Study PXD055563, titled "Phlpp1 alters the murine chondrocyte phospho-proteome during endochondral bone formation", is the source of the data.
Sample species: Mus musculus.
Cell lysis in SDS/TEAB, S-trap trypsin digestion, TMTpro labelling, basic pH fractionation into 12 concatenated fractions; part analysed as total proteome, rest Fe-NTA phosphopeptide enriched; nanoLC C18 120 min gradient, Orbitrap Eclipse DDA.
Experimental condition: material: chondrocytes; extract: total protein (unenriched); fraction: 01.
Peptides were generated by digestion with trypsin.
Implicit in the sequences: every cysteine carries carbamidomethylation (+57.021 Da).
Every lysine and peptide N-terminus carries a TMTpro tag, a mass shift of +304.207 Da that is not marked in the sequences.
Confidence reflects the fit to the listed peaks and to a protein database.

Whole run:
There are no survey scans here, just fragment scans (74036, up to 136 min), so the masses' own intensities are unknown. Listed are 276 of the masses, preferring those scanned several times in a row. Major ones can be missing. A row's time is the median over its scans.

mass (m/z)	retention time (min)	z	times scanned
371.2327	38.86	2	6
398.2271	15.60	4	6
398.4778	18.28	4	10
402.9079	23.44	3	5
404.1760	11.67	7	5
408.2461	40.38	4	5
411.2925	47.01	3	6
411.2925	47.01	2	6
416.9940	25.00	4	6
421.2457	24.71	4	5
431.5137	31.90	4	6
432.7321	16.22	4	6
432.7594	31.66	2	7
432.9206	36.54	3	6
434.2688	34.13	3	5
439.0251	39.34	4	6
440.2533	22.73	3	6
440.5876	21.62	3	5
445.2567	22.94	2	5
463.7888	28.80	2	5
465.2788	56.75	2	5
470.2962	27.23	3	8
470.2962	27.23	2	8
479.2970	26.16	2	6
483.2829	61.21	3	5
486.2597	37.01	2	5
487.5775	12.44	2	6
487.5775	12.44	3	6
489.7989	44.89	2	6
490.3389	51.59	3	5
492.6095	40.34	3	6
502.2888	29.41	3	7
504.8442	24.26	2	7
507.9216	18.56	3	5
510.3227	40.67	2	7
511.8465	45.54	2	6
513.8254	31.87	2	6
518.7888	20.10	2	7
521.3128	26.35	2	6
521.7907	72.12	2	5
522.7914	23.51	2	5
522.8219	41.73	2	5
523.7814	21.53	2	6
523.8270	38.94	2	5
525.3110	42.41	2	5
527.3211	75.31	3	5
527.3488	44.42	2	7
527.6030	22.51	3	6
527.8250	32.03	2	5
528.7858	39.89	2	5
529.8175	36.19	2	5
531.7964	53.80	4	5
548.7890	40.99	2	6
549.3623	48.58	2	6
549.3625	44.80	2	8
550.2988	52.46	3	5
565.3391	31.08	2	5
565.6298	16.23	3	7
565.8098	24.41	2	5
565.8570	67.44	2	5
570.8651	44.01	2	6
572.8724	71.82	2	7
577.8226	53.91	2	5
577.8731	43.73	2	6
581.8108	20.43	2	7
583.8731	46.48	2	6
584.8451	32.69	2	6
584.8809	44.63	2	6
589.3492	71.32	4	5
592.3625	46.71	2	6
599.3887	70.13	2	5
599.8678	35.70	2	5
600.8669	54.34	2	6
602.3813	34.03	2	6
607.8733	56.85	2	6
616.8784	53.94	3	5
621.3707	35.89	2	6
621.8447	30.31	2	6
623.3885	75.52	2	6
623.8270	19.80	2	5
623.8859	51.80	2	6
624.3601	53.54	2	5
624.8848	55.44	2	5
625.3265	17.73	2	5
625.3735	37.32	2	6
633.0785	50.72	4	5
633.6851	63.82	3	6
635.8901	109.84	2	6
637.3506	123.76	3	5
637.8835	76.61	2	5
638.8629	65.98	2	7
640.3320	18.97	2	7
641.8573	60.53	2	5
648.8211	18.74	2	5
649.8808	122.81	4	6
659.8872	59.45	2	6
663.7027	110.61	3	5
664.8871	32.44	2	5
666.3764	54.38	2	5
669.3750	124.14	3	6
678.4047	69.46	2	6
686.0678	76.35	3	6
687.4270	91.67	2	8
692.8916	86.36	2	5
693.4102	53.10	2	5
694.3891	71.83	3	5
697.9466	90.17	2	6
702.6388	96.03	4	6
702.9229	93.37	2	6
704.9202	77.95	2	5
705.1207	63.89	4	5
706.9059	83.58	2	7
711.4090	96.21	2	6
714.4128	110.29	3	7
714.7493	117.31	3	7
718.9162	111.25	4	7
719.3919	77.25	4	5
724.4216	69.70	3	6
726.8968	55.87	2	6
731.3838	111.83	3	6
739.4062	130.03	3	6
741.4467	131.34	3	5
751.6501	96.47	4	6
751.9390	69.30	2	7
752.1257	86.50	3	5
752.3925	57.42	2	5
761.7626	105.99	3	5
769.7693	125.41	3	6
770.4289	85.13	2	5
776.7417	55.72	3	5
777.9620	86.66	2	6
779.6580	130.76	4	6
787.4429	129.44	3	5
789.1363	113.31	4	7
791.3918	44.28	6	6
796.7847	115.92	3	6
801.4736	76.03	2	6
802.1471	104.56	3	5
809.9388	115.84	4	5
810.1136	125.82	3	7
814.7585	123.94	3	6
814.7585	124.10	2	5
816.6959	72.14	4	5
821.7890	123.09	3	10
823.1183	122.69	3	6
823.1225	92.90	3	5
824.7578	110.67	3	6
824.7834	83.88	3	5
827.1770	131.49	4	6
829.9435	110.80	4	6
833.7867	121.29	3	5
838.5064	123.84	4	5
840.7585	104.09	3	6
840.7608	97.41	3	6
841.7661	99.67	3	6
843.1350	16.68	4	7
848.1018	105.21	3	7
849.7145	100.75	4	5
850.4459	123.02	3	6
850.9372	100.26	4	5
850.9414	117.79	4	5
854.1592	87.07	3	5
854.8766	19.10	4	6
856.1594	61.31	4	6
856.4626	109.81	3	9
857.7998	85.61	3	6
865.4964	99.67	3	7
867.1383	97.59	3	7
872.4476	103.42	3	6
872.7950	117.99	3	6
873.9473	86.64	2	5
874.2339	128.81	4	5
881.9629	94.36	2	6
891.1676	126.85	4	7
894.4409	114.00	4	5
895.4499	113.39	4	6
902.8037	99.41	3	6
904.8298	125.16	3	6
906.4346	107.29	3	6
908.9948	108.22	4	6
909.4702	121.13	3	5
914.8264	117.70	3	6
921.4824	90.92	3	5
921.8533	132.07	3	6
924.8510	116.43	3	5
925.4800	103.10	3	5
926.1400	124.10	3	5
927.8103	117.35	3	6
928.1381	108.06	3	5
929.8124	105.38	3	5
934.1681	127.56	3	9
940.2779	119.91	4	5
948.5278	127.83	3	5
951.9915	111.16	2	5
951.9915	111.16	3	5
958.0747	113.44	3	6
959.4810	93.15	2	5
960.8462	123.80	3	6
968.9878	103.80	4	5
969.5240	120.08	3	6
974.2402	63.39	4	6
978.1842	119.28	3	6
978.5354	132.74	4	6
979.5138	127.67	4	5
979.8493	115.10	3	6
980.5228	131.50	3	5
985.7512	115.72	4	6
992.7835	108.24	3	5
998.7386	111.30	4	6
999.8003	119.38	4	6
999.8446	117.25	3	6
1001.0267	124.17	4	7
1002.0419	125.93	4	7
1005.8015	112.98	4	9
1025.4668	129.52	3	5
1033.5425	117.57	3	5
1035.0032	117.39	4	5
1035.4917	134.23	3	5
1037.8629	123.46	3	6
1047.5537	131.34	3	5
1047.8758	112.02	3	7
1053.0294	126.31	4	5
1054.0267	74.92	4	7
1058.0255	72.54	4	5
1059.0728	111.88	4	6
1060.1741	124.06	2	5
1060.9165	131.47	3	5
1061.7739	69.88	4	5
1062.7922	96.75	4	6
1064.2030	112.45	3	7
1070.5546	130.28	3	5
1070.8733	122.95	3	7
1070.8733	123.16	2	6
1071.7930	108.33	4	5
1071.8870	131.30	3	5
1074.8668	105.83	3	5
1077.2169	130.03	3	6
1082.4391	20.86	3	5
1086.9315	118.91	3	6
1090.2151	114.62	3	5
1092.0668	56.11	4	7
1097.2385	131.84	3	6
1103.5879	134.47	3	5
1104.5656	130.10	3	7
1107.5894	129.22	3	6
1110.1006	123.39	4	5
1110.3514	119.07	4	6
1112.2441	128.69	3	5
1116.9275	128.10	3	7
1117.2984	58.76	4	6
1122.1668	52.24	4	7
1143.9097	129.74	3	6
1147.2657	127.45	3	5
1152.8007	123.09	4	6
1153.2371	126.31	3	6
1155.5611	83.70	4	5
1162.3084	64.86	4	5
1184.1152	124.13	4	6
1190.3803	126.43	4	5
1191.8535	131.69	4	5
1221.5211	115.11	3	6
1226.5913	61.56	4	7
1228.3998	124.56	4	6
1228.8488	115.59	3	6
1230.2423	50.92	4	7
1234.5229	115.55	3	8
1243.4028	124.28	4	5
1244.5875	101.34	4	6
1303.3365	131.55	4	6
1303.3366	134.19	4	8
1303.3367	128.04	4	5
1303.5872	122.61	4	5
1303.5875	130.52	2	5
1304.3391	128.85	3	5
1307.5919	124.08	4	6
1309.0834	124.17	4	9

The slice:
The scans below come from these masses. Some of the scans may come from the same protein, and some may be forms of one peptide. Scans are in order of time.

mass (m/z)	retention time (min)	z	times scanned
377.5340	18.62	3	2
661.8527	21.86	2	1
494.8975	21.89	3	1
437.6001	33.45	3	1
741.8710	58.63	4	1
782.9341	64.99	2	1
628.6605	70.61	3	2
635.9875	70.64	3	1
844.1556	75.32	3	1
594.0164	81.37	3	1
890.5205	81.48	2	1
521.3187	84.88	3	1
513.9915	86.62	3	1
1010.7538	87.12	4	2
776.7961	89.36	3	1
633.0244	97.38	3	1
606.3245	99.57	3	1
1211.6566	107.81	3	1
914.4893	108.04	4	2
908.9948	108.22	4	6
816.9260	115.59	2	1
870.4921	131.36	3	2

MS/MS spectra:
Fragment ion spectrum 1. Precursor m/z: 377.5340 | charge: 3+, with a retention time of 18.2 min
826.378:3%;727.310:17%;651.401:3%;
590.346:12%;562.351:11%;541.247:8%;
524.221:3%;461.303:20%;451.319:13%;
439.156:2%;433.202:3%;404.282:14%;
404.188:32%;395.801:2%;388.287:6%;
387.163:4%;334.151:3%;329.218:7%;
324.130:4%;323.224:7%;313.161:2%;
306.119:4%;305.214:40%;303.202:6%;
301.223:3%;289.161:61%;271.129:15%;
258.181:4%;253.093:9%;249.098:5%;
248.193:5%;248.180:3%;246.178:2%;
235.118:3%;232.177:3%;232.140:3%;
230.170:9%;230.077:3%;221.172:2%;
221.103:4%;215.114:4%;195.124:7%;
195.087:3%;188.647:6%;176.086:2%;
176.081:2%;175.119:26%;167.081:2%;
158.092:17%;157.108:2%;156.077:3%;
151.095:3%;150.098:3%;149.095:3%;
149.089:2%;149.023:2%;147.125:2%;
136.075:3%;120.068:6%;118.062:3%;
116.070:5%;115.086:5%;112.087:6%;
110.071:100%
Peak identities:
- 175.12: y1
- 232.14: y2
- 289.16: y3
- 404.19: y4
- 541.25: y5
- 271.13: y5²⁺
- 727.31: y7
- 404.28: b1
- 461.30: b2
- 590.35: b3
- 157.11: y1-H2O
- 158.09: y1-NH3
- 215.11: y2-NH3
- 387.16: y4-NH3
- 524.22: y5-NH3
- 562.35: a3
- 230.08: internal-N(+0.98)GG
- 253.09: internal-HN(+0.98)
- 306.12: internal-GEH-H2O
- 324.13: internal-GEH
- 439.16: internal-GEHN(+0.98)
- 110.07: H immonium
- 112.09: R-NH3 immonium
- 305.21: whole tag
Call: VGEHN(+0.98)GGR
Assignment confidence: confident, 99%
Source protein: Thioredoxin domain-containing protein 5 (Txndc5, Q91W90)

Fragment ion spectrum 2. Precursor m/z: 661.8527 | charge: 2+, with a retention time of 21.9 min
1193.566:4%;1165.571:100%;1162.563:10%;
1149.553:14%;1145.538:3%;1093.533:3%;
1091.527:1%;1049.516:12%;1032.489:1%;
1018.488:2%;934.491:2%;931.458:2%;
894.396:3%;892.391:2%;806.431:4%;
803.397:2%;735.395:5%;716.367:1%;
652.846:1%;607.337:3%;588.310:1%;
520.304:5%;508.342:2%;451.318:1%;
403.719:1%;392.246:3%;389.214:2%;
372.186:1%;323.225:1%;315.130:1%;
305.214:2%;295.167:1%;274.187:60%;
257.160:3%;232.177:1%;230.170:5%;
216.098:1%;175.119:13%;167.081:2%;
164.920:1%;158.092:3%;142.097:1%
Peak identities:
- 175.12: y1
- 274.19: y2
- 389.21: y3
- 588.31: y5
- 716.37: y6
- 803.40: y7
- 931.46: y8
- 392.25: b1
- 520.30: b2
- 607.34: b3
- 735.40: b4
- 806.43: b5
- 934.49: b6
- 1049.52: b7
- 158.09: y1-NH3
- 257.16: y2-NH3
- 372.19: y3-NH3
- 1032.49: b7-NH3
- 652.85: precursor-H2O²⁺
- 216.10: internal-QS
- 315.13: internal-AQD
- 305.21: whole tag
Call: SQSQAQDVR
Assignment confidence: confident, 99%
Source protein: Isocitrate dehydrogenase [NAD] subunit, mitochondrial (Idh3b, Q91VA7)

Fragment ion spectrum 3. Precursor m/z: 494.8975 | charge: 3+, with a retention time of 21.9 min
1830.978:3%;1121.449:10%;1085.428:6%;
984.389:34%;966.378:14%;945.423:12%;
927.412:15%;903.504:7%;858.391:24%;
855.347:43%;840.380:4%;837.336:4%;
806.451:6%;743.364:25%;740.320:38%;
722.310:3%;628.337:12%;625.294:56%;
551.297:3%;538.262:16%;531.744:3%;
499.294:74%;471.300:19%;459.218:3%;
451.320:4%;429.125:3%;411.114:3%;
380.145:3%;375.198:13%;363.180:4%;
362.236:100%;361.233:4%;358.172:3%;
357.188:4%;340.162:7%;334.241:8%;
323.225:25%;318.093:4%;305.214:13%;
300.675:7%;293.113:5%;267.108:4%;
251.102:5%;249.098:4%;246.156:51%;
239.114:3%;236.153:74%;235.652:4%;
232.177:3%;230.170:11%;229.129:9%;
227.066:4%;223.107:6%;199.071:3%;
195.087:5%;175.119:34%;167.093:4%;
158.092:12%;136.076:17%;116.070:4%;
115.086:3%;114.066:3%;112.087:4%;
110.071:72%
Peak identities:
- 175.12: y1
- 246.16: y2
- 375.20: y3
- 538.26: y4
- 625.29: y5
- 740.32: y6
- 855.35: y7
- 984.39: y8
- 1121.45: y9
- 362.24: b1
- 499.29: b2
- 628.34: b3
- 743.36: b4
- 858.39: b5
- 945.42: b6
- 158.09: y1-NH3
- 229.13: y2-NH3
- 357.19: y3-H2O
- 358.17: y3-NH3
- 722.31: y6-H2O
- 837.34: y7-H2O
- 966.38: y8-H2O
- 363.18: b4-H2O²⁺
- 840.38: b5-H2O
- 927.41: b6-H2O
- 334.24: a1
- 471.30: a2
- 223.11: internal-SY-CO
- 239.11: internal-HE-CO
- 249.10: internal-HE-H2O
- 251.10: internal-SY
- 267.11: internal-HE
- 293.11: internal-YE
- 318.09: internal-DDS
- 380.15: internal-SYE
- 110.07: H immonium
- 112.09: R-NH3 immonium
- 136.08: Y immonium
- 305.21: whole tag
Call: GHEDDSYEAR
Assignment confidence: confident, 99%
Source protein: Activity-dependent neuroprotector homeobox protein (Adnp, Q9Z103)

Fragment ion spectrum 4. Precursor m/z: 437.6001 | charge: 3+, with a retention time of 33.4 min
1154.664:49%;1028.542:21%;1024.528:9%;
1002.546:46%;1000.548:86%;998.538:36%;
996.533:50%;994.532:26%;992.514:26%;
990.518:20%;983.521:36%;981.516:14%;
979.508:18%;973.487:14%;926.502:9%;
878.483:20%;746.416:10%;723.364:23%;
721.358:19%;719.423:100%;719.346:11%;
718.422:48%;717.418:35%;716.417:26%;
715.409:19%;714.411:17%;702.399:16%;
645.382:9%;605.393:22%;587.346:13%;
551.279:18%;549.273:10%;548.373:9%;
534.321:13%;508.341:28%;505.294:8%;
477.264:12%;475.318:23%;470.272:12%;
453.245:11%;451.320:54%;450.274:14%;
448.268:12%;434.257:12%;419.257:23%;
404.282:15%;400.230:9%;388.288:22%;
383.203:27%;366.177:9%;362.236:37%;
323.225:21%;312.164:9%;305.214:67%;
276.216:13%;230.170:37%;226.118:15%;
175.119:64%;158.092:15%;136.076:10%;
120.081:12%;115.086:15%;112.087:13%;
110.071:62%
Peak identities:
- 451.32: y1
- 508.34: y2
- 605.39: y3
- 362.24: b1
- 419.26: b2
- 112.09: R-NH3 immonium
- 305.21: whole tag
Call: GGMRPGK
Assignment confidence: fairly confident, 90%
Source protein: Galectin-related protein (Lgalsl, Q8VED9) (or a close relative)

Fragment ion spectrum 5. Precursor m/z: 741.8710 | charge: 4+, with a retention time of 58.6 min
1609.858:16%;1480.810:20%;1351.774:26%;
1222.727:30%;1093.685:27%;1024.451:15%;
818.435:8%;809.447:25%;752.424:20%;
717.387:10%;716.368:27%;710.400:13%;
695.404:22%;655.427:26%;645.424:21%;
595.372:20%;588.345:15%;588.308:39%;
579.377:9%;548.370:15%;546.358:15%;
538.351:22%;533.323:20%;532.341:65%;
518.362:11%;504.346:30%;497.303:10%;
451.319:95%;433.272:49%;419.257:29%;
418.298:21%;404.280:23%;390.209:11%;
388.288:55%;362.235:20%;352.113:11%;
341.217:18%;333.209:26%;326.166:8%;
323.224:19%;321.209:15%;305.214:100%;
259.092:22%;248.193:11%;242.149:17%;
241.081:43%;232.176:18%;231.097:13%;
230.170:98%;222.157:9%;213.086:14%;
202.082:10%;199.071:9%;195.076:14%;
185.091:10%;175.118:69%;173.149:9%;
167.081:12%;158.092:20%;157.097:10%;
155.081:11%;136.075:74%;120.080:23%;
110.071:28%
Peak identities:
- 451.32: y1
- 538.35: y2
- 595.37: y3
- 710.40: y4
- 418.30: b1
- 533.32: b2
- 1093.69: b4
- 1222.73: b5
- 1351.77: b6
- 1480.81: b7
- 1609.86: b8
- 305.21: whole tag
Call: LDQKEEEEEEEEEDGSK
Assignment confidence: confident, 99%
Source protein: Activity-dependent neuroprotector homeobox protein (Adnp, Q9Z103)

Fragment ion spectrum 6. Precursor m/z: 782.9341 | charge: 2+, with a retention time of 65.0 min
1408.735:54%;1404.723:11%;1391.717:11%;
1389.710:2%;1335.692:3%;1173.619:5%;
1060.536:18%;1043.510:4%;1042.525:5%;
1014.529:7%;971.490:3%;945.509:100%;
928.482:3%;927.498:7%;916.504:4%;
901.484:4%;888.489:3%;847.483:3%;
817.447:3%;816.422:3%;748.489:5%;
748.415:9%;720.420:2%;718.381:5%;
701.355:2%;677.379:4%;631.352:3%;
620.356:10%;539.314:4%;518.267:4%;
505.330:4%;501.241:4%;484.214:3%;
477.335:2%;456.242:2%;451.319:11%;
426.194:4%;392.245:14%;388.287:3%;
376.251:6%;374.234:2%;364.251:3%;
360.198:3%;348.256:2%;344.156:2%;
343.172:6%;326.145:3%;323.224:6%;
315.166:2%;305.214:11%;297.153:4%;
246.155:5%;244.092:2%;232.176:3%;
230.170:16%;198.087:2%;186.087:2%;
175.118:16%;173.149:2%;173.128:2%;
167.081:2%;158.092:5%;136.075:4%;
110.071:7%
Peak identities:
- 175.12: y1
- 246.16: y2
- 360.20: y3
- 518.27: y5
- 631.35: y6
- 718.38: y7
- 817.45: y8
- 888.49: y9
- 945.51: y10
- 1060.54: y11
- 1173.62: y12
- 392.25: b1
- 505.33: b2
- 620.36: b3
- 677.38: b4
- 748.42: b5
- 847.48: b6
- 158.09: y1-NH3
- 343.17: y3-NH3
- 501.24: y5-NH3
- 701.36: y7-NH3
- 927.50: y10-H2O
- 928.48: y10-NH3
- 1042.53: y11-H2O
- 1043.51: y11-NH3
- 916.50: b7-H2O
- 364.25: a1
- 477.34: a2
- 720.42: a5
- 186.09: internal-NA
- 244.09: internal-N(+0.98)GA
- 315.17: internal-GAVS
- 344.16: internal-GTNA
- 305.21: whole tag
Call: SLN(+0.98)GAVSLGTNAR
Assignment confidence: confident, 99%
Source protein: Activity-dependent neuroprotector homeobox protein (Adnp, Q9Z103)

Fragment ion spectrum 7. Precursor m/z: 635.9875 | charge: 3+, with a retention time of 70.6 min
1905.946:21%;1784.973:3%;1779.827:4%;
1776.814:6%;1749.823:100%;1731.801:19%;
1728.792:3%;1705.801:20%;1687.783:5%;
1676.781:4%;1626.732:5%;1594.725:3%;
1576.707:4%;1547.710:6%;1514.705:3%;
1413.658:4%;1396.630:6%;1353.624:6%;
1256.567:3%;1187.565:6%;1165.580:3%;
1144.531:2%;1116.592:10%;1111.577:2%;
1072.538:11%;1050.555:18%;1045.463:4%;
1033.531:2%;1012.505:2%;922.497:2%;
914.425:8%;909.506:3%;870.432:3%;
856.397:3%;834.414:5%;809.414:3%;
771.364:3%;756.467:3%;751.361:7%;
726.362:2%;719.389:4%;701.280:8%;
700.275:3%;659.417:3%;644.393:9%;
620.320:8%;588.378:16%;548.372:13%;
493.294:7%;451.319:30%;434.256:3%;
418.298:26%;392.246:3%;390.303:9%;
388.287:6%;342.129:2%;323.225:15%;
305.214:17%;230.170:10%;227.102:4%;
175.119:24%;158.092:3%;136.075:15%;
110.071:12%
Peak identities:
- 175.12: y1
- 809.41: y6
- 922.50: y7
- 1050.56: y8
- 1187.57: y9
- 1413.66: y11
- 1514.71: y12
- 392.25: b1
- 493.29: b2
- 719.39: b4
- 856.40: b5
- 158.09: y1-NH3
- 1033.53: y8-NH3
- 1396.63: y11-NH3
- 1905.95: precursor
- 136.08: Y immonium
- 305.21: whole tag
Call: STPEDQILYQTER with a sodium ion in place of a proton (+21.982 Da) (unlocalised)
Assignment confidence: fairly confident, 90%
Source protein: Malectin (Mlec, Q6ZQI3)

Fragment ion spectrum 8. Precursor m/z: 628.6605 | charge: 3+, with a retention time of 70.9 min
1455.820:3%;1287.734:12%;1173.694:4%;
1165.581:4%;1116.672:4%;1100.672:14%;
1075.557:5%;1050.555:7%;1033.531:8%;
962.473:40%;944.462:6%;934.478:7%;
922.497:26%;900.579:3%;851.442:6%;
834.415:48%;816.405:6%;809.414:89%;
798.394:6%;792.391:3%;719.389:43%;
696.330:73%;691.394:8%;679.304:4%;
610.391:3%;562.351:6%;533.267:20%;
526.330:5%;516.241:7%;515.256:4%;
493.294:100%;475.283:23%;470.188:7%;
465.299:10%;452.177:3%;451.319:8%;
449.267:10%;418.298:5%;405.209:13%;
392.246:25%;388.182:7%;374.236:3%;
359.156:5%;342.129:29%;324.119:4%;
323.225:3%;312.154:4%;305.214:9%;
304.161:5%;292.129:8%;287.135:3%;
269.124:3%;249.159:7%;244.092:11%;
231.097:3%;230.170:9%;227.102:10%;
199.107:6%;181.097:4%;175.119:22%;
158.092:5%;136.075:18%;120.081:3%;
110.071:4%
Relative to scan 7, this peptide measures about 21.98 Da lighter. Recurring here: scan 7's b1, b2, b4, y1, y6, y7 and y8. Moved by the same mass: scan 7's b5 to 834.42, y9 to 1165.58.
Peak identities:
- 175.12: y1
- 304.16: y2
- 405.21: y3
- 533.27: y4
- 696.33: y5
- 809.41: y6
- 922.50: y7
- 1050.56: y8
- 1165.58: y9
- 392.25: b1
- 493.29: b2
- 719.39: b4
- 834.42: b5
- 962.47: b6
- 1075.56: b7
- 158.09: y1-NH3
- 287.14: y2-NH3
- 388.18: y3-NH3
- 515.26: y4-H2O
- 516.24: y4-NH3
- 679.30: y5-NH3
- 792.39: y6-NH3
- 1033.53: y8-NH3
- 475.28: b2-H2O
- 816.41: b5-H2O
- 944.46: b6-H2O
- 465.30: a2
- 562.35: a3
- 691.39: a4
- 934.48: a6
- 181.10: internal-TP-H2O
- 199.11: internal-TP
- 227.10: internal-PE
- 231.10: internal-TE
- 244.09: internal-DQ
- 292.13: internal-YQ
- 324.12: internal-PED-H2O
- 342.13: internal-PED
- 359.16: internal-QTE
- 470.19: internal-PEDQ
- 136.08: Y immonium
- 305.21: whole tag
Call: STPEDQILYQTER
Assignment confidence: confident, 99%
Source protein: Malectin (Mlec, Q6ZQI3)

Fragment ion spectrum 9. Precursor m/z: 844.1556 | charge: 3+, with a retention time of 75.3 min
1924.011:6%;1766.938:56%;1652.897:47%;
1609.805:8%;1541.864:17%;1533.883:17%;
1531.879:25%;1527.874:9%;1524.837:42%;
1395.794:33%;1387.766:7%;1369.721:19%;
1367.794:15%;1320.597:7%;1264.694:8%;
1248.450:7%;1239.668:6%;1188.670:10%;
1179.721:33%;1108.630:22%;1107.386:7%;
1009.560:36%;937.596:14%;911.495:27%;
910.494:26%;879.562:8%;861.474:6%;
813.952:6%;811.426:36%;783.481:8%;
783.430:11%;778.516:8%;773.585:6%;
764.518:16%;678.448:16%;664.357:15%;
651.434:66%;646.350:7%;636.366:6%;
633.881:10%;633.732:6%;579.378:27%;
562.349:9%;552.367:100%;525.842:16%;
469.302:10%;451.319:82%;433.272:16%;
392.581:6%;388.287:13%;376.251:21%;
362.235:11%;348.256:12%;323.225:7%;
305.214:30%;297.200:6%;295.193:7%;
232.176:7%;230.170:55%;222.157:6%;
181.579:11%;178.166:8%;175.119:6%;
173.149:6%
Peak identities:
- 451.32: y1
- 552.37: y2
- 651.43: y3
- 764.52: y4
- 1264.69: y8
- 376.25: b1
- 937.60: b3
- 469.30: b3²⁺
- 525.84: b4²⁺
- 1179.72: b5
- 633.88: b6²⁺
- 1395.79: b7
- 1524.84: b8
- 1652.90: b9
- 1766.94: b10
- 348.26: a1
- 1367.79: a7
- 562.35: internal-KE
- 305.21: whole tag
Call: AKEIESEEQNLVTK
Assignment confidence: confident, 99%
Source protein: Delta(14)-sterol reductase LBR (Lbr, Q3U9G9)

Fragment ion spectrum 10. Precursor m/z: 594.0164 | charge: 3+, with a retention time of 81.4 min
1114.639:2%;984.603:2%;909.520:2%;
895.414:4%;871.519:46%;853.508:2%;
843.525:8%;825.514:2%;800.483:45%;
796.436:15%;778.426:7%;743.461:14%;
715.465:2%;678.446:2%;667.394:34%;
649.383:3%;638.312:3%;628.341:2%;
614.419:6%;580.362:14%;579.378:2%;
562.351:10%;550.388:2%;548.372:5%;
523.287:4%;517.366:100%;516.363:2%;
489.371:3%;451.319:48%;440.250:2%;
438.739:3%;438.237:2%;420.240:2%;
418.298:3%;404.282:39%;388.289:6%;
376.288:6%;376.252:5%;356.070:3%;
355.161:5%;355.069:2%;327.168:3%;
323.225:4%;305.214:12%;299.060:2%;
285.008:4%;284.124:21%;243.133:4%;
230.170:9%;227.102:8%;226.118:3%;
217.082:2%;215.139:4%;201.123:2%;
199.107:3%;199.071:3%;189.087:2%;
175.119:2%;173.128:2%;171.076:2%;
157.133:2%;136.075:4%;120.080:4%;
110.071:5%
Peak identities:
- 451.32: y1
- 580.36: y2
- 667.39: y3
- 796.44: y4
- 909.52: y5
- 404.28: b1
- 517.37: b2
- 614.42: b3
- 743.46: b4
- 800.48: b5
- 871.52: b6
- 984.60: b7
- 562.35: y2-H2O
- 649.38: y3-H2O
- 778.43: y4-H2O
- 853.51: b6-H2O
- 376.29: a1
- 489.37: a2
- 715.47: a4
- 843.53: a6
- 189.09: internal-ES-CO
- 199.07: internal-ES-H2O
- 199.11: internal-PE-CO
- 215.14: internal-LE-CO
- 217.08: internal-ES
- 227.10: internal-PE
- 243.13: internal-LE
- 284.12: internal-PEG
- 355.16: internal-PEGA
- 305.21: whole tag
Call: VIPEGALESEK
Assignment confidence: confident, 99%
Source protein: Activity-dependent neuroprotector homeobox protein (Adnp, Q9Z103)

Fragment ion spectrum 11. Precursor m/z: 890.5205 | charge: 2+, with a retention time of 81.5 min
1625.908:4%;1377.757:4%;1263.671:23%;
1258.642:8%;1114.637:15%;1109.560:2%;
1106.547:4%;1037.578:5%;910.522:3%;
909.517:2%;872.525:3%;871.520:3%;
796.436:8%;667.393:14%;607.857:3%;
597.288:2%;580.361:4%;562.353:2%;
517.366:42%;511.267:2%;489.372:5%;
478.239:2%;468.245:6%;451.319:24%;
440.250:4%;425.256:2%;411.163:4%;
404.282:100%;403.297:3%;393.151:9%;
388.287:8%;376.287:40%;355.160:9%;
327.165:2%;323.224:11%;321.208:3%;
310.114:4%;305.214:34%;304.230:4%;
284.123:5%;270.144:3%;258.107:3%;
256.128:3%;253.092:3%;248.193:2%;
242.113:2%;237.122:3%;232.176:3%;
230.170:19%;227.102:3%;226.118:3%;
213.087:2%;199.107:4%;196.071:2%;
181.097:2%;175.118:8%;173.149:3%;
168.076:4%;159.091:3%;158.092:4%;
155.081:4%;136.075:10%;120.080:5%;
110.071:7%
The same neutral mass as scan 10, at another charge and at about the same time. Recurring here: scan 10's b1, b2, b6, y1, y2, y3, y4 and y5.
Peak identities:
- 451.32: y1
- 580.36: y2
- 667.39: y3
- 796.44: y4
- 909.52: y5
- 1037.58: y7
- 1263.67: y9
- 404.28: b1
- 517.37: b2
- 871.52: b6
- 562.35: y2-H2O
- 376.29: a1
- 489.37: a2
- 199.11: internal-PE-CO
- 227.10: internal-PE
- 258.11: internal-EGA
- 284.12: internal-PEG
- 355.16: internal-PEGA
- 468.25: internal-PEGAL
- 597.29: internal-PEGALE
- 305.21: whole tag
- 872.53: b6 13C
Call: VIPEGALESEK
Assignment confidence: confident, 99%
Source protein: Activity-dependent neuroprotector homeobox protein (Adnp, Q9Z103)

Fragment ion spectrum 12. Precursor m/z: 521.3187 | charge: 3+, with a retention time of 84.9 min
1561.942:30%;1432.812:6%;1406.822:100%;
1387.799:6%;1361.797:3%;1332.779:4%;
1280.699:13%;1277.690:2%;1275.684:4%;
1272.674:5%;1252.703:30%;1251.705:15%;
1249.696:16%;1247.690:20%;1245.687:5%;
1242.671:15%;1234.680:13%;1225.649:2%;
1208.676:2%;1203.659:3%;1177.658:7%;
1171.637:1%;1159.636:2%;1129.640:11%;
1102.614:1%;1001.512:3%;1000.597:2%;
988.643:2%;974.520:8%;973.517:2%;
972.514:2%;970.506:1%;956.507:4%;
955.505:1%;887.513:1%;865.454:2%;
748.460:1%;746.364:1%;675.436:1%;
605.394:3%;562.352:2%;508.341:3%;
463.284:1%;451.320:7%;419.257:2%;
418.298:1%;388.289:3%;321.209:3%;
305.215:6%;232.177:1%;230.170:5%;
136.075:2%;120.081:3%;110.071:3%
Peak identities:
- 451.32: y1
- 887.51: y5
- 1000.60: y6
- 463.28: b2
- 562.35: b3
- 675.44: b4
- 1561.94: precursor
- 305.22: whole tag
Call: GTVLALTEK and a sodium ion in place of a proton (+21.982 Da), position not fixed by the fragments
Assignment confidence: tentative, 40%
Source protein: Thioredoxin domain-containing protein 5 (Txndc5, Q91W90), if the peptide is right

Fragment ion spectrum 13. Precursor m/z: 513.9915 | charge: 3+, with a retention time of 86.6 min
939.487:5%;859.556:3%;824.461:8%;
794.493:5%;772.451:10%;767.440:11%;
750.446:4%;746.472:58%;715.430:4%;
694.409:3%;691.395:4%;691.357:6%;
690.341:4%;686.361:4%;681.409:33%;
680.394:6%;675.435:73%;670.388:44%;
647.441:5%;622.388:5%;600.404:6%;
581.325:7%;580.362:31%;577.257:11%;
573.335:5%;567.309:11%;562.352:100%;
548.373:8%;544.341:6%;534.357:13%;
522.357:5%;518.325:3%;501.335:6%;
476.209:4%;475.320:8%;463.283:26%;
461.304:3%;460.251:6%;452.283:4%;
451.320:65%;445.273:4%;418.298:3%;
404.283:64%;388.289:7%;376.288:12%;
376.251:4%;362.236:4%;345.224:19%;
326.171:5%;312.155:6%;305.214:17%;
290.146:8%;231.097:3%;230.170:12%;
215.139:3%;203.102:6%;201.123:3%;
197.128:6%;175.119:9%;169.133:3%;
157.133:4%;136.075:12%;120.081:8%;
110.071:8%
Peak identities:
- 451.32: y1
- 580.36: y2
- 681.41: y3
- 794.49: y4
- 362.24: b1
- 463.28: b2
- 562.35: b3
- 675.44: b4
- 746.47: b5
- 859.56: b6
- 445.27: b2-H2O
- 544.34: b3-H2O
- 534.36: a3
- 647.44: a4
- 197.13: internal-LT-H2O
- 201.12: internal-TV
- 203.10: internal-TE-CO
- 215.14: internal-LT
- 231.10: internal-TE
- 305.21: whole tag
Call: GTVLALTEK
Assignment confidence: confident, 99%
Source protein: Thioredoxin domain-containing protein 5 (Txndc5, Q91W90)

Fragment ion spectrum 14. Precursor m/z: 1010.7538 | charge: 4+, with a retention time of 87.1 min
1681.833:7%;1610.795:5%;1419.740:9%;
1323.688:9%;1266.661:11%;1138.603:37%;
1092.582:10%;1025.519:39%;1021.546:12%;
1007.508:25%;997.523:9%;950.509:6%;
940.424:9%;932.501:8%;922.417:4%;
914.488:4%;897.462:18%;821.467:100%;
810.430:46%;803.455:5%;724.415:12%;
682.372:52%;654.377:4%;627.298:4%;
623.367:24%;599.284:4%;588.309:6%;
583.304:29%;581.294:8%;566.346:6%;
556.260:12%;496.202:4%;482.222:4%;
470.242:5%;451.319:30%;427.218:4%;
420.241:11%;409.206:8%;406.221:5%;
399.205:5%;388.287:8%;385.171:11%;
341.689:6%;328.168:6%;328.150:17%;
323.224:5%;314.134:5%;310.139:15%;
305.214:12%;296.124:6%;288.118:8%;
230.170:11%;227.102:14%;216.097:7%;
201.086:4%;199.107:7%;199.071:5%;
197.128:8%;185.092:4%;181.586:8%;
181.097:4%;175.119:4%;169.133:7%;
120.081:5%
Peak identities:
- 451.32: y1
- 566.35: y2
- 623.37: y3
- 724.42: y4
- 821.47: y5
- 950.51: y6
- 1021.55: y7
- 1092.58: y8
- 1419.74: y11
- 420.24: b1
- 583.30: b2
- 682.37: b3
- 810.43: b4
- 897.46: b5
- 1025.52: b6
- 1138.60: b7
- 1266.66: b8
- 1323.69: b9
- 1610.80: b12
- 1681.83: b13
- 803.46: y5-H2O
- 932.50: y6-H2O
- 1007.51: b6-H2O
- 654.38: a3
- 997.52: a6
- 169.13: internal-PV-CO
- 181.10: internal-PT-H2O
- 185.09: internal-PS
- 197.13: internal-PV
- 199.11: internal-PT
- 201.09: internal-EA
- 216.10: internal-QS
- 227.10: internal-PE
- 288.12: internal-SEA
- 296.12: internal-EPS-H2O
- 310.14: internal-PET-H2O
- 314.13: internal-EPS
- 328.15: internal-PET
- 328.17: internal-PVM
- 385.17: internal-PSEA
- 399.21: internal-APVM
- 427.22: internal-PETV
- 470.24: internal-PVMAA
- 482.22: internal-PSEAP
- 556.26: internal-PETVE
- 581.29: internal-PSEAPV
- 599.28: internal-PVMAAE
- 305.21: whole tag
Call: DYVQSQLQGSEAAPETVEPSEAPVMAAEPTGDK
Assignment confidence: confident, 99%
Source protein: Thioredoxin domain-containing protein 5 (Txndc5, Q91W90)

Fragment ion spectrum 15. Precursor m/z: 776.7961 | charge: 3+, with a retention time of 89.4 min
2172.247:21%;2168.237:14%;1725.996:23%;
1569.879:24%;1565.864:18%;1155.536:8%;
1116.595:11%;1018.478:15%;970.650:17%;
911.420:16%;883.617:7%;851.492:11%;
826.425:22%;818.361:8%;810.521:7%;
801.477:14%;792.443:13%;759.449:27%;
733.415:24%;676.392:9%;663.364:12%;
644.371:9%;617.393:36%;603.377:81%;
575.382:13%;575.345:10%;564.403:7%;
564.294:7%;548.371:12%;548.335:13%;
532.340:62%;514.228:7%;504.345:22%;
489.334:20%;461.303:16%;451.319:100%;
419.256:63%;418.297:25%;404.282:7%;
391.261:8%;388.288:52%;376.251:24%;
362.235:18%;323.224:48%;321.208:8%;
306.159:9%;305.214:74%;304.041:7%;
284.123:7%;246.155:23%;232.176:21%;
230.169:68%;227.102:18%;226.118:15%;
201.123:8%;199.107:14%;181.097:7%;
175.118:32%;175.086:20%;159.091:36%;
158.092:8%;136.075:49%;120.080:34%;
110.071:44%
Peak identities:
- 451.32: y1
- 883.62: y2
- 970.65: y3
- 1726.00: y9
- 419.26: b1
- 532.34: b2
- 603.38: b3
- 801.48: b5
- 1116.60: b7
- 391.26: a1
- 504.35: a2
- 575.38: a3
- 514.23: internal-PTWE
- 159.09: W immonium
- 305.21: whole tag
Call: NLAPTWEELSKK
Assignment confidence: confident, 99%
Source protein: Thioredoxin domain-containing protein 5 (Txndc5, Q91W90)

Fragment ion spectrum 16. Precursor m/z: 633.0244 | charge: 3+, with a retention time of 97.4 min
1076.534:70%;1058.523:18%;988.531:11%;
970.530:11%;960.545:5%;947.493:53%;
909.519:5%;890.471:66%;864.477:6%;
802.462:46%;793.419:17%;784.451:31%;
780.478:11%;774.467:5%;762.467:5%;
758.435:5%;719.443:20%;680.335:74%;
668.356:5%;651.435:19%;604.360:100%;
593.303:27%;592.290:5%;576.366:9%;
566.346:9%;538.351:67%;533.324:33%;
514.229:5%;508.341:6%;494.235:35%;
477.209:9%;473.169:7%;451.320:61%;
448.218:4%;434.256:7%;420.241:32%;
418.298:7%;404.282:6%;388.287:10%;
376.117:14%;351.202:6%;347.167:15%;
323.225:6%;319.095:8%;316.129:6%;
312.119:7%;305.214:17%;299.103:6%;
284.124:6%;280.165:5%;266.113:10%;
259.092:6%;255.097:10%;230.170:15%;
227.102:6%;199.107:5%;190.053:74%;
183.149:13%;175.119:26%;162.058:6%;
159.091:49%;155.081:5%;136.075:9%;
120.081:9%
Peak identities:
- 451.32: y1
- 538.35: y2
- 651.44: y3
- 780.48: y4
- 909.52: y5
- 420.24: b1
- 533.32: b2
- 604.36: b3
- 802.46: b5
- 762.47: y4-H2O
- 784.45: b5-H2O
- 970.53: b6-H2O
- 576.37: a3
- 774.47: a5
- 514.23: internal-PTWE
- 159.09: W immonium
- 305.21: whole tag
Call: N(+0.98)LAPTWEELSK
Assignment confidence: confident, 99%
Source protein: Thioredoxin domain-containing protein 5 (Txndc5, Q91W90)

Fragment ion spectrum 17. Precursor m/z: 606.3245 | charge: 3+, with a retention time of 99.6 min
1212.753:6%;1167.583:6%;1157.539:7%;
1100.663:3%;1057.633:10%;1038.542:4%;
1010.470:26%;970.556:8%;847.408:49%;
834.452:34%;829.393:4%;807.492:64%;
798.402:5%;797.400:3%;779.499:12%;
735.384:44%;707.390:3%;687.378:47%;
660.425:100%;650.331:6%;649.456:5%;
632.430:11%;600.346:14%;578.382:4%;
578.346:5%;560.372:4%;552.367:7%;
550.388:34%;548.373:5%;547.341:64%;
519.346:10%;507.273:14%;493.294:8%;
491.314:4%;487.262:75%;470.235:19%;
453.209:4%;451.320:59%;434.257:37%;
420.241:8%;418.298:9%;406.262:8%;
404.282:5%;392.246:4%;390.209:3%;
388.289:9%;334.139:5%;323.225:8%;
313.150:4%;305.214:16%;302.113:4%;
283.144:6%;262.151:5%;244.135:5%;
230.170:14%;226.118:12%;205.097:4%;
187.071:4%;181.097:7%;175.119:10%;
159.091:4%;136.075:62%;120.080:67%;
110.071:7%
Peak identities:
- 175.12: y1
- 262.15: y2
- 390.21: y3
- 487.26: y4
- 244.14: y4²⁺
- 600.35: y5
- 687.38: y6
- 847.41: y7
- 1010.47: y8
- 1157.54: y9
- 434.26: b1
- 547.34: b2
- 660.43: b3
- 807.49: b4
- 970.56: b5
- 470.24: y4-NH3
- 829.39: y7-H2O
- 406.26: a1
- 519.35: a2
- 632.43: a3
- 779.50: a4
- 226.12: internal-PQ
- 313.15: internal-PQS
- 120.08: F immonium
- 136.08: Y immonium
- 305.21: whole tag
Call: ELLFYCSLPQSR
Assignment confidence: confident, 99%
Source protein: Alpha-1-syntrophin (Snta1, Q61234)
Probably mixed in: SVDEVFGEVVK (3+), giving y1 451.32, b2 491.31, y2 550.39, y3 649.46, b4 735.38, b5 834.45, b7 1038.54, b8 1167.58

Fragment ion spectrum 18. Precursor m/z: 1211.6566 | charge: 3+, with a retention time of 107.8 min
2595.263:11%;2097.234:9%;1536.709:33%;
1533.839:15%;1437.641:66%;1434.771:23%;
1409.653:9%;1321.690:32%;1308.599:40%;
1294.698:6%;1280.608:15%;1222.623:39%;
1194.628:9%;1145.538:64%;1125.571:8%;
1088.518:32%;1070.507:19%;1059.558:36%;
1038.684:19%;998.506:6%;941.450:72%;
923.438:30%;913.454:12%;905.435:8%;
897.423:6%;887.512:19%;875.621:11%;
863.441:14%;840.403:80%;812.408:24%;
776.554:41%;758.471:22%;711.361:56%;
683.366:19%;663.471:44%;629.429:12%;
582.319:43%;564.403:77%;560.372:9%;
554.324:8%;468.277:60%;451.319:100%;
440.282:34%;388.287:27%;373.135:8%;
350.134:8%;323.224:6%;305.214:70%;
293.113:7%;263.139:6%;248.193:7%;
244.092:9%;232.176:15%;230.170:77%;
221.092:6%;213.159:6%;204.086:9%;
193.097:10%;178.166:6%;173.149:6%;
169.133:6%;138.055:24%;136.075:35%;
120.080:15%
Peak identities:
- 451.32: y1
- 564.40: y2
- 663.47: y3
- 776.55: y4
- 875.62: y5
- 1038.68: y6
- 2097.23: y13
- 468.28: b1
- 582.32: b2
- 711.36: b3
- 840.40: b4
- 941.45: b5
- 1088.52: b6
- 1145.54: b7
- 1308.60: b8
- 1437.64: b9
- 1536.71: b10
- 2595.26: b17
- 923.44: b5-H2O
- 1070.51: b6-H2O
- 440.28: a1
- 554.32: a2
- 683.37: a3
- 812.41: a4
- 913.45: a5
- 1280.61: a8
- 1409.65: a9
- 193.10: internal-GY-CO
- 213.16: internal-VL
- 221.09: internal-GY
- 244.09: internal-NE
- 263.14: internal-YV
- 293.11: internal-YE
- 350.13: internal-GYE
- 373.14: internal-NEE
- 629.43: internal-PVK
- 758.47: internal-PVKE
- 887.51: internal-PVKEE
- 120.08: F immonium
- 136.08: Y immonium
- 305.21: whole tag
Call: YNEETFGYEVPVKEEGDYVLVLK
Assignment confidence: confident, 99%
Source protein: Malectin (Mlec, Q6ZQI3)

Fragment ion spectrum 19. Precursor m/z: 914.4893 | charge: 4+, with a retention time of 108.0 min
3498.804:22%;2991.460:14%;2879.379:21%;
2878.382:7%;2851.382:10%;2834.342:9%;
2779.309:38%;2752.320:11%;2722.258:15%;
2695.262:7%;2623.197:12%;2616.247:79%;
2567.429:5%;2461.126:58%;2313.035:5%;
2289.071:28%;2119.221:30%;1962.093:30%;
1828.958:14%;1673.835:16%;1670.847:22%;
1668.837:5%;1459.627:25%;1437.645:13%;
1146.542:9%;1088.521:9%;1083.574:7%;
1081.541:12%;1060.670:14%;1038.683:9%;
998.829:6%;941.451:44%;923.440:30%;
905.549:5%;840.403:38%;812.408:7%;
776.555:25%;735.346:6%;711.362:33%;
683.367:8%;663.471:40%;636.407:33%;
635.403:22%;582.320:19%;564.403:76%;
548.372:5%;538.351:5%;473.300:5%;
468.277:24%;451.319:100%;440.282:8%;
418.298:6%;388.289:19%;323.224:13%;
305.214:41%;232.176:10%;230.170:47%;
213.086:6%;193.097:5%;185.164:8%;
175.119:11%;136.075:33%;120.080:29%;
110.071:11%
Relative to scan 18, the neutral mass is about 21.98 Da heavier. Shared peaks include scan 18's b5, b6, b9, y1, y2, y3, y4 and y6. Shifted by that mass: that scan's y13 to 2119.22.
Peak identities:
- 451.32: y1
- 564.40: y2
- 663.47: y3
- 776.56: y4
- 1038.68: y6
- 2119.22: y13
- 2567.43: y17
- 468.28: b1
- 582.32: b2
- 711.36: b3
- 840.40: b4
- 941.45: b5
- 1088.52: b6
- 1437.65: b9
- 2879.38: b19
- 923.44: b5-H2O
- 440.28: a1
- 683.37: a3
- 812.41: a4
- 2851.38: a19
- 120.08: F immonium
- 136.08: Y immonium
- 305.21: whole tag
Call: YNEETFGYEVPVKEEGDYVLVLK + a sodium ion in place of a proton (+21.982 Da) (site open)
Assignment confidence: fairly confident, 90%
Source protein: Malectin (Mlec, Q6ZQI3)

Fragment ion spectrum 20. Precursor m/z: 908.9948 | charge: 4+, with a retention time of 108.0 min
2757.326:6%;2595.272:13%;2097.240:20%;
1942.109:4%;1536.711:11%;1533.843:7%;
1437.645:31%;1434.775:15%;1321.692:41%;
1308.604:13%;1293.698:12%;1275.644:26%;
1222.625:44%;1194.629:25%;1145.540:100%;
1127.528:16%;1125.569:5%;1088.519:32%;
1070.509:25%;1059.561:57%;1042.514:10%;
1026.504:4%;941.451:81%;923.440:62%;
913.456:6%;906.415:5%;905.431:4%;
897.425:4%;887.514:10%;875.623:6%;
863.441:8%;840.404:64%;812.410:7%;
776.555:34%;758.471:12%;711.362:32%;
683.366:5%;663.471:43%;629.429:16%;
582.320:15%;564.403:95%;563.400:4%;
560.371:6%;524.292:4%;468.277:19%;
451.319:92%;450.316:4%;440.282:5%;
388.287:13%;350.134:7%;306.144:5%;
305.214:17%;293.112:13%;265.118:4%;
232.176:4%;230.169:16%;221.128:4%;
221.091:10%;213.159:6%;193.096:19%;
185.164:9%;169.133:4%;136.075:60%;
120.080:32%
The same neutral mass as scan 18, at another charge and at about the same time. Recurring here: that scan's b10, b17, y1, y2, y3, y4, y5 and y13.
Peak identities:
- 451.32: y1
- 564.40: y2
- 663.47: y3
- 776.56: y4
- 875.62: y5
- 2097.24: y13
- 468.28: b1
- 582.32: b2
- 711.36: b3
- 840.40: b4
- 941.45: b5
- 1088.52: b6
- 1145.54: b7
- 1308.60: b8
- 1437.65: b9
- 1536.71: b10
- 2595.27: b17
- 923.44: b5-H2O
- 1070.51: b6-H2O
- 1127.53: b7-H2O
- 440.28: a1
- 683.37: a3
- 812.41: a4
- 913.46: a5
- 185.16: internal-VL-CO
- 193.10: internal-GY-CO
- 213.16: internal-VL
- 221.09: internal-GY
- 265.12: internal-YE-CO
- 293.11: internal-YE
- 306.14: internal-TFG
- 350.13: internal-GYE
- 629.43: internal-PVK
- 758.47: internal-PVKE
- 887.51: internal-PVKEE
- 120.08: F immonium
- 136.08: Y immonium
- 305.21: whole tag
Call: YNEETFGYEVPVKEEGDYVLVLK
Assignment confidence: confident, 99%
Source protein: Malectin (Mlec, Q6ZQI3)

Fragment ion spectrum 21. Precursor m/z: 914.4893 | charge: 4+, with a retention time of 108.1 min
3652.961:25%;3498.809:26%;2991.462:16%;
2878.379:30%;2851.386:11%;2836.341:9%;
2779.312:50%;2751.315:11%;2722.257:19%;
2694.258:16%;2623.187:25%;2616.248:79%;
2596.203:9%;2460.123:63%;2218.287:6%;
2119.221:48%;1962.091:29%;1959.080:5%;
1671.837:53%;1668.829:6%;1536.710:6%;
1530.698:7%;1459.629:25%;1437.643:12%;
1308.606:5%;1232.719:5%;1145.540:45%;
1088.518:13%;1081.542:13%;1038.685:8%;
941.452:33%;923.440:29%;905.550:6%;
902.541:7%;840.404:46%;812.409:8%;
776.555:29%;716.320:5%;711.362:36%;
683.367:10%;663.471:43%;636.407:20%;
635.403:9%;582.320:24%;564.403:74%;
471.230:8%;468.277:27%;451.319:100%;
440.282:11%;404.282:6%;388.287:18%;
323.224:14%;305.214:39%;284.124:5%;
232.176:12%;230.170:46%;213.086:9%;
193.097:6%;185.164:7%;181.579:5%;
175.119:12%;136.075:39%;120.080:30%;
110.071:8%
Same precursor as scan 19 and at about the same time. A modification may sit on another residue here, which would move the fragments between the two sites. Recurring here: that scan's b6, b9, y1, y2, y3, y4, y6 and y13.
Peak identities:
- 451.32: y1
- 564.40: y2
- 663.47: y3
- 776.56: y4
- 1038.69: y6
- 2119.22: y13
- 2218.29: y14
- 468.28: b1
- 582.32: b2
- 711.36: b3
- 840.40: b4
- 941.45: b5
- 1088.52: b6
- 1145.54: b7
- 1308.61: b8
- 1437.64: b9
- 1536.71: b10
- 923.44: b5-H2O
- 440.28: a1
- 683.37: a3
- 812.41: a4
- 120.08: F immonium
- 136.08: Y immonium
- 305.21: whole tag
Call: YNEETFGYEVPVKEEGDYVLVLK plus a sodium ion in place of a proton (+21.982 Da), site not determined
Assignment confidence: fairly confident, 90%
Source protein: Malectin (Mlec, Q6ZQI3)

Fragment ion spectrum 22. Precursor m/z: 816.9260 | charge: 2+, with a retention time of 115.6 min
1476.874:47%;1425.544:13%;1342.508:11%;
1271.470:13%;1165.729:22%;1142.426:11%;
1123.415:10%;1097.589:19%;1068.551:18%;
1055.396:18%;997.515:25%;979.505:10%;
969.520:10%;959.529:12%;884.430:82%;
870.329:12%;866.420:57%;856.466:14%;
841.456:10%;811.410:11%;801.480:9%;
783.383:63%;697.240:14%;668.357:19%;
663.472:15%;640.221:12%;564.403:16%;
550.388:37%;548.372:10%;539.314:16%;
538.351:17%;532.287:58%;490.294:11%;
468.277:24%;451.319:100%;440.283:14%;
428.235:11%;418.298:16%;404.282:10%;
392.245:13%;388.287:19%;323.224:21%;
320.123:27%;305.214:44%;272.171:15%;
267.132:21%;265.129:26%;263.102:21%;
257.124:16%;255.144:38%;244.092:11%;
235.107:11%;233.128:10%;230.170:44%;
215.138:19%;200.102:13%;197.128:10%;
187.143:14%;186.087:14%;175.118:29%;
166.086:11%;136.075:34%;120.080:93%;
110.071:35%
Peak identities:
- 166.09: y1
- 267.13: y2
- 392.25: b1
- 539.31: b2
- 668.36: b3
- 783.38: b4
- 884.43: b5
- 997.52: b6
- 1068.55: b7
- 866.42: b5-H2O
- 979.51: b6-H2O
- 969.52: a6
- 257.12: internal-AQG
- 120.08: F immonium
- 305.21: whole tag
Call: SFEDTIAQGITF
Assignment confidence: confident, 99%
Source protein: Thioredoxin domain-containing protein 5 (Txndc5, Q91W90)

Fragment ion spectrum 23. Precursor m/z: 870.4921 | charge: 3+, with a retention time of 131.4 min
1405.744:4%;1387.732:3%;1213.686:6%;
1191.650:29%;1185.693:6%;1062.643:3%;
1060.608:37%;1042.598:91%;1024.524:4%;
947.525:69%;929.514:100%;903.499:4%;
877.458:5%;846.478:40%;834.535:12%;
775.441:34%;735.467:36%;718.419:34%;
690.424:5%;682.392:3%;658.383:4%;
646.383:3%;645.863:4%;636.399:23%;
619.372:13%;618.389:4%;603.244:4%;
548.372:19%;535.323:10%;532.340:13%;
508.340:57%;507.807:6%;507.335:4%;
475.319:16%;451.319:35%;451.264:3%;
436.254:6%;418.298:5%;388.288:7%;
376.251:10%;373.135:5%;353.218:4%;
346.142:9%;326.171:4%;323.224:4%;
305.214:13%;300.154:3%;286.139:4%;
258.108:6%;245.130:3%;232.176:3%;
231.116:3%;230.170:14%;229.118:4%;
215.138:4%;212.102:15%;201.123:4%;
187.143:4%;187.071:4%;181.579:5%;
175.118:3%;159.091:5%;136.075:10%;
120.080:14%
Peak identities:
- 451.32: y1
- 508.34: y2
- 636.40: y3
- 735.47: y4
- 834.54: y5
- 1062.64: y7
- 376.25: b1
- 475.32: b2
- 532.34: b3
- 718.42: b4
- 775.44: b5
- 846.48: b6
- 947.53: b7
- 1060.61: b8
- 1191.65: b9
- 1405.74: b11
- 618.39: y3-H2O
- 619.37: y3-NH3
- 929.51: b7-H2O
- 1042.60: b8-H2O
- 1387.73: b11-H2O
- 690.42: a4
- 187.07: internal-DA
- 187.14: internal-TI-CO
- 201.12: internal-DL-CO
- 215.14: internal-TI
- 229.12: internal-DL
- 231.12: internal-MV
- 245.13: internal-IM
- 258.11: internal-DAA
- 286.14: internal-VDA
- 300.15: internal-ADL
- 346.14: internal-MVD
- 373.14: internal-DAAD
- 159.09: W immonium
- 305.21: whole tag
Call: AVGWGATIMVDAADLVVQGK
Assignment confidence: confident, 99%
Source protein: Huntingtin-interacting protein 1 (Hip1, Q8VD75)

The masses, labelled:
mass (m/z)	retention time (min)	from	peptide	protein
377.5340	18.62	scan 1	VGEHN(+0.98)GGR	Txndc5
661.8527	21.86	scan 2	SQSQAQDVR	Idh3b
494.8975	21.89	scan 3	GHEDDSYEAR	Adnp
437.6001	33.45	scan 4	GGMRPGK	Lgalsl (or a close relative)
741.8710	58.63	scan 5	LDQKEEEEEEEEEDGSK	Adnp
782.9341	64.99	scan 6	SLN(+0.98)GAVSLGTNAR	Adnp
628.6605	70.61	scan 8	STPEDQILYQTER	Mlec
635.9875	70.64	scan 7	STPEDQILYQTER with a sodium ion in place of a proton (+21.982 Da); the site is not settled	Mlec
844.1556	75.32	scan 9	AKEIESEEQNLVTK	Lbr
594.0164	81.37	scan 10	VIPEGALESEK	Adnp
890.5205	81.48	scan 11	VIPEGALESEK	Adnp
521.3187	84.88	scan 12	GTVLALTEK with a sodium ion in place of a proton (+21.982 Da) (unlocalised) (only a guess)	Txndc5, if the peptide is right
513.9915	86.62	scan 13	GTVLALTEK	Txndc5
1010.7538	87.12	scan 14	DYVQSQLQGSEAAPETVEPSEAPVMAAEPTGDK	Txndc5
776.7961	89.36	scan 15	NLAPTWEELSKK	Txndc5
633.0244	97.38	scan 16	N(+0.98)LAPTWEELSK	Txndc5
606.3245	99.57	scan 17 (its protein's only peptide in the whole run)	ELLFYCSLPQSR	Snta1 (rests on one peptide)
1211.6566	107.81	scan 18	YNEETFGYEVPVKEEGDYVLVLK	Mlec
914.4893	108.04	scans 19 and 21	YNEETFGYEVPVKEEGDYVLVLK with a sodium ion in place of a proton (+21.982 Da) (unlocalised)	Mlec
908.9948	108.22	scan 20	YNEETFGYEVPVKEEGDYVLVLK	Mlec
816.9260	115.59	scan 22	SFEDTIAQGITF	Txndc5
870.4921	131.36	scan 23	AVGWGATIMVDAADLVVQGK	Hip1

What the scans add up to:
- Scans 1, 13, 14, 15, 16 and 22: 6 peptides of Thioredoxin domain-containing protein 5 (Txndc5, Q91W90). These scans cover residues 274-327, 340-351 and 393-400 of its 417 residues. Scan 12 may belong here too.
- Scans 3, 5, 6, 10 and 11: 4 peptides of Activity-dependent neuroprotector homeobox protein (Adnp, Q9Z103). These scans cover residues 204-216, 757-766 and 914-941 of its 1108 residues.
- Scans 7, 8, 18, 19, 20 and 21: 2 peptides of Malectin (Mlec, Q6ZQI3). These scans cover residues 90-125 of its 291 residues.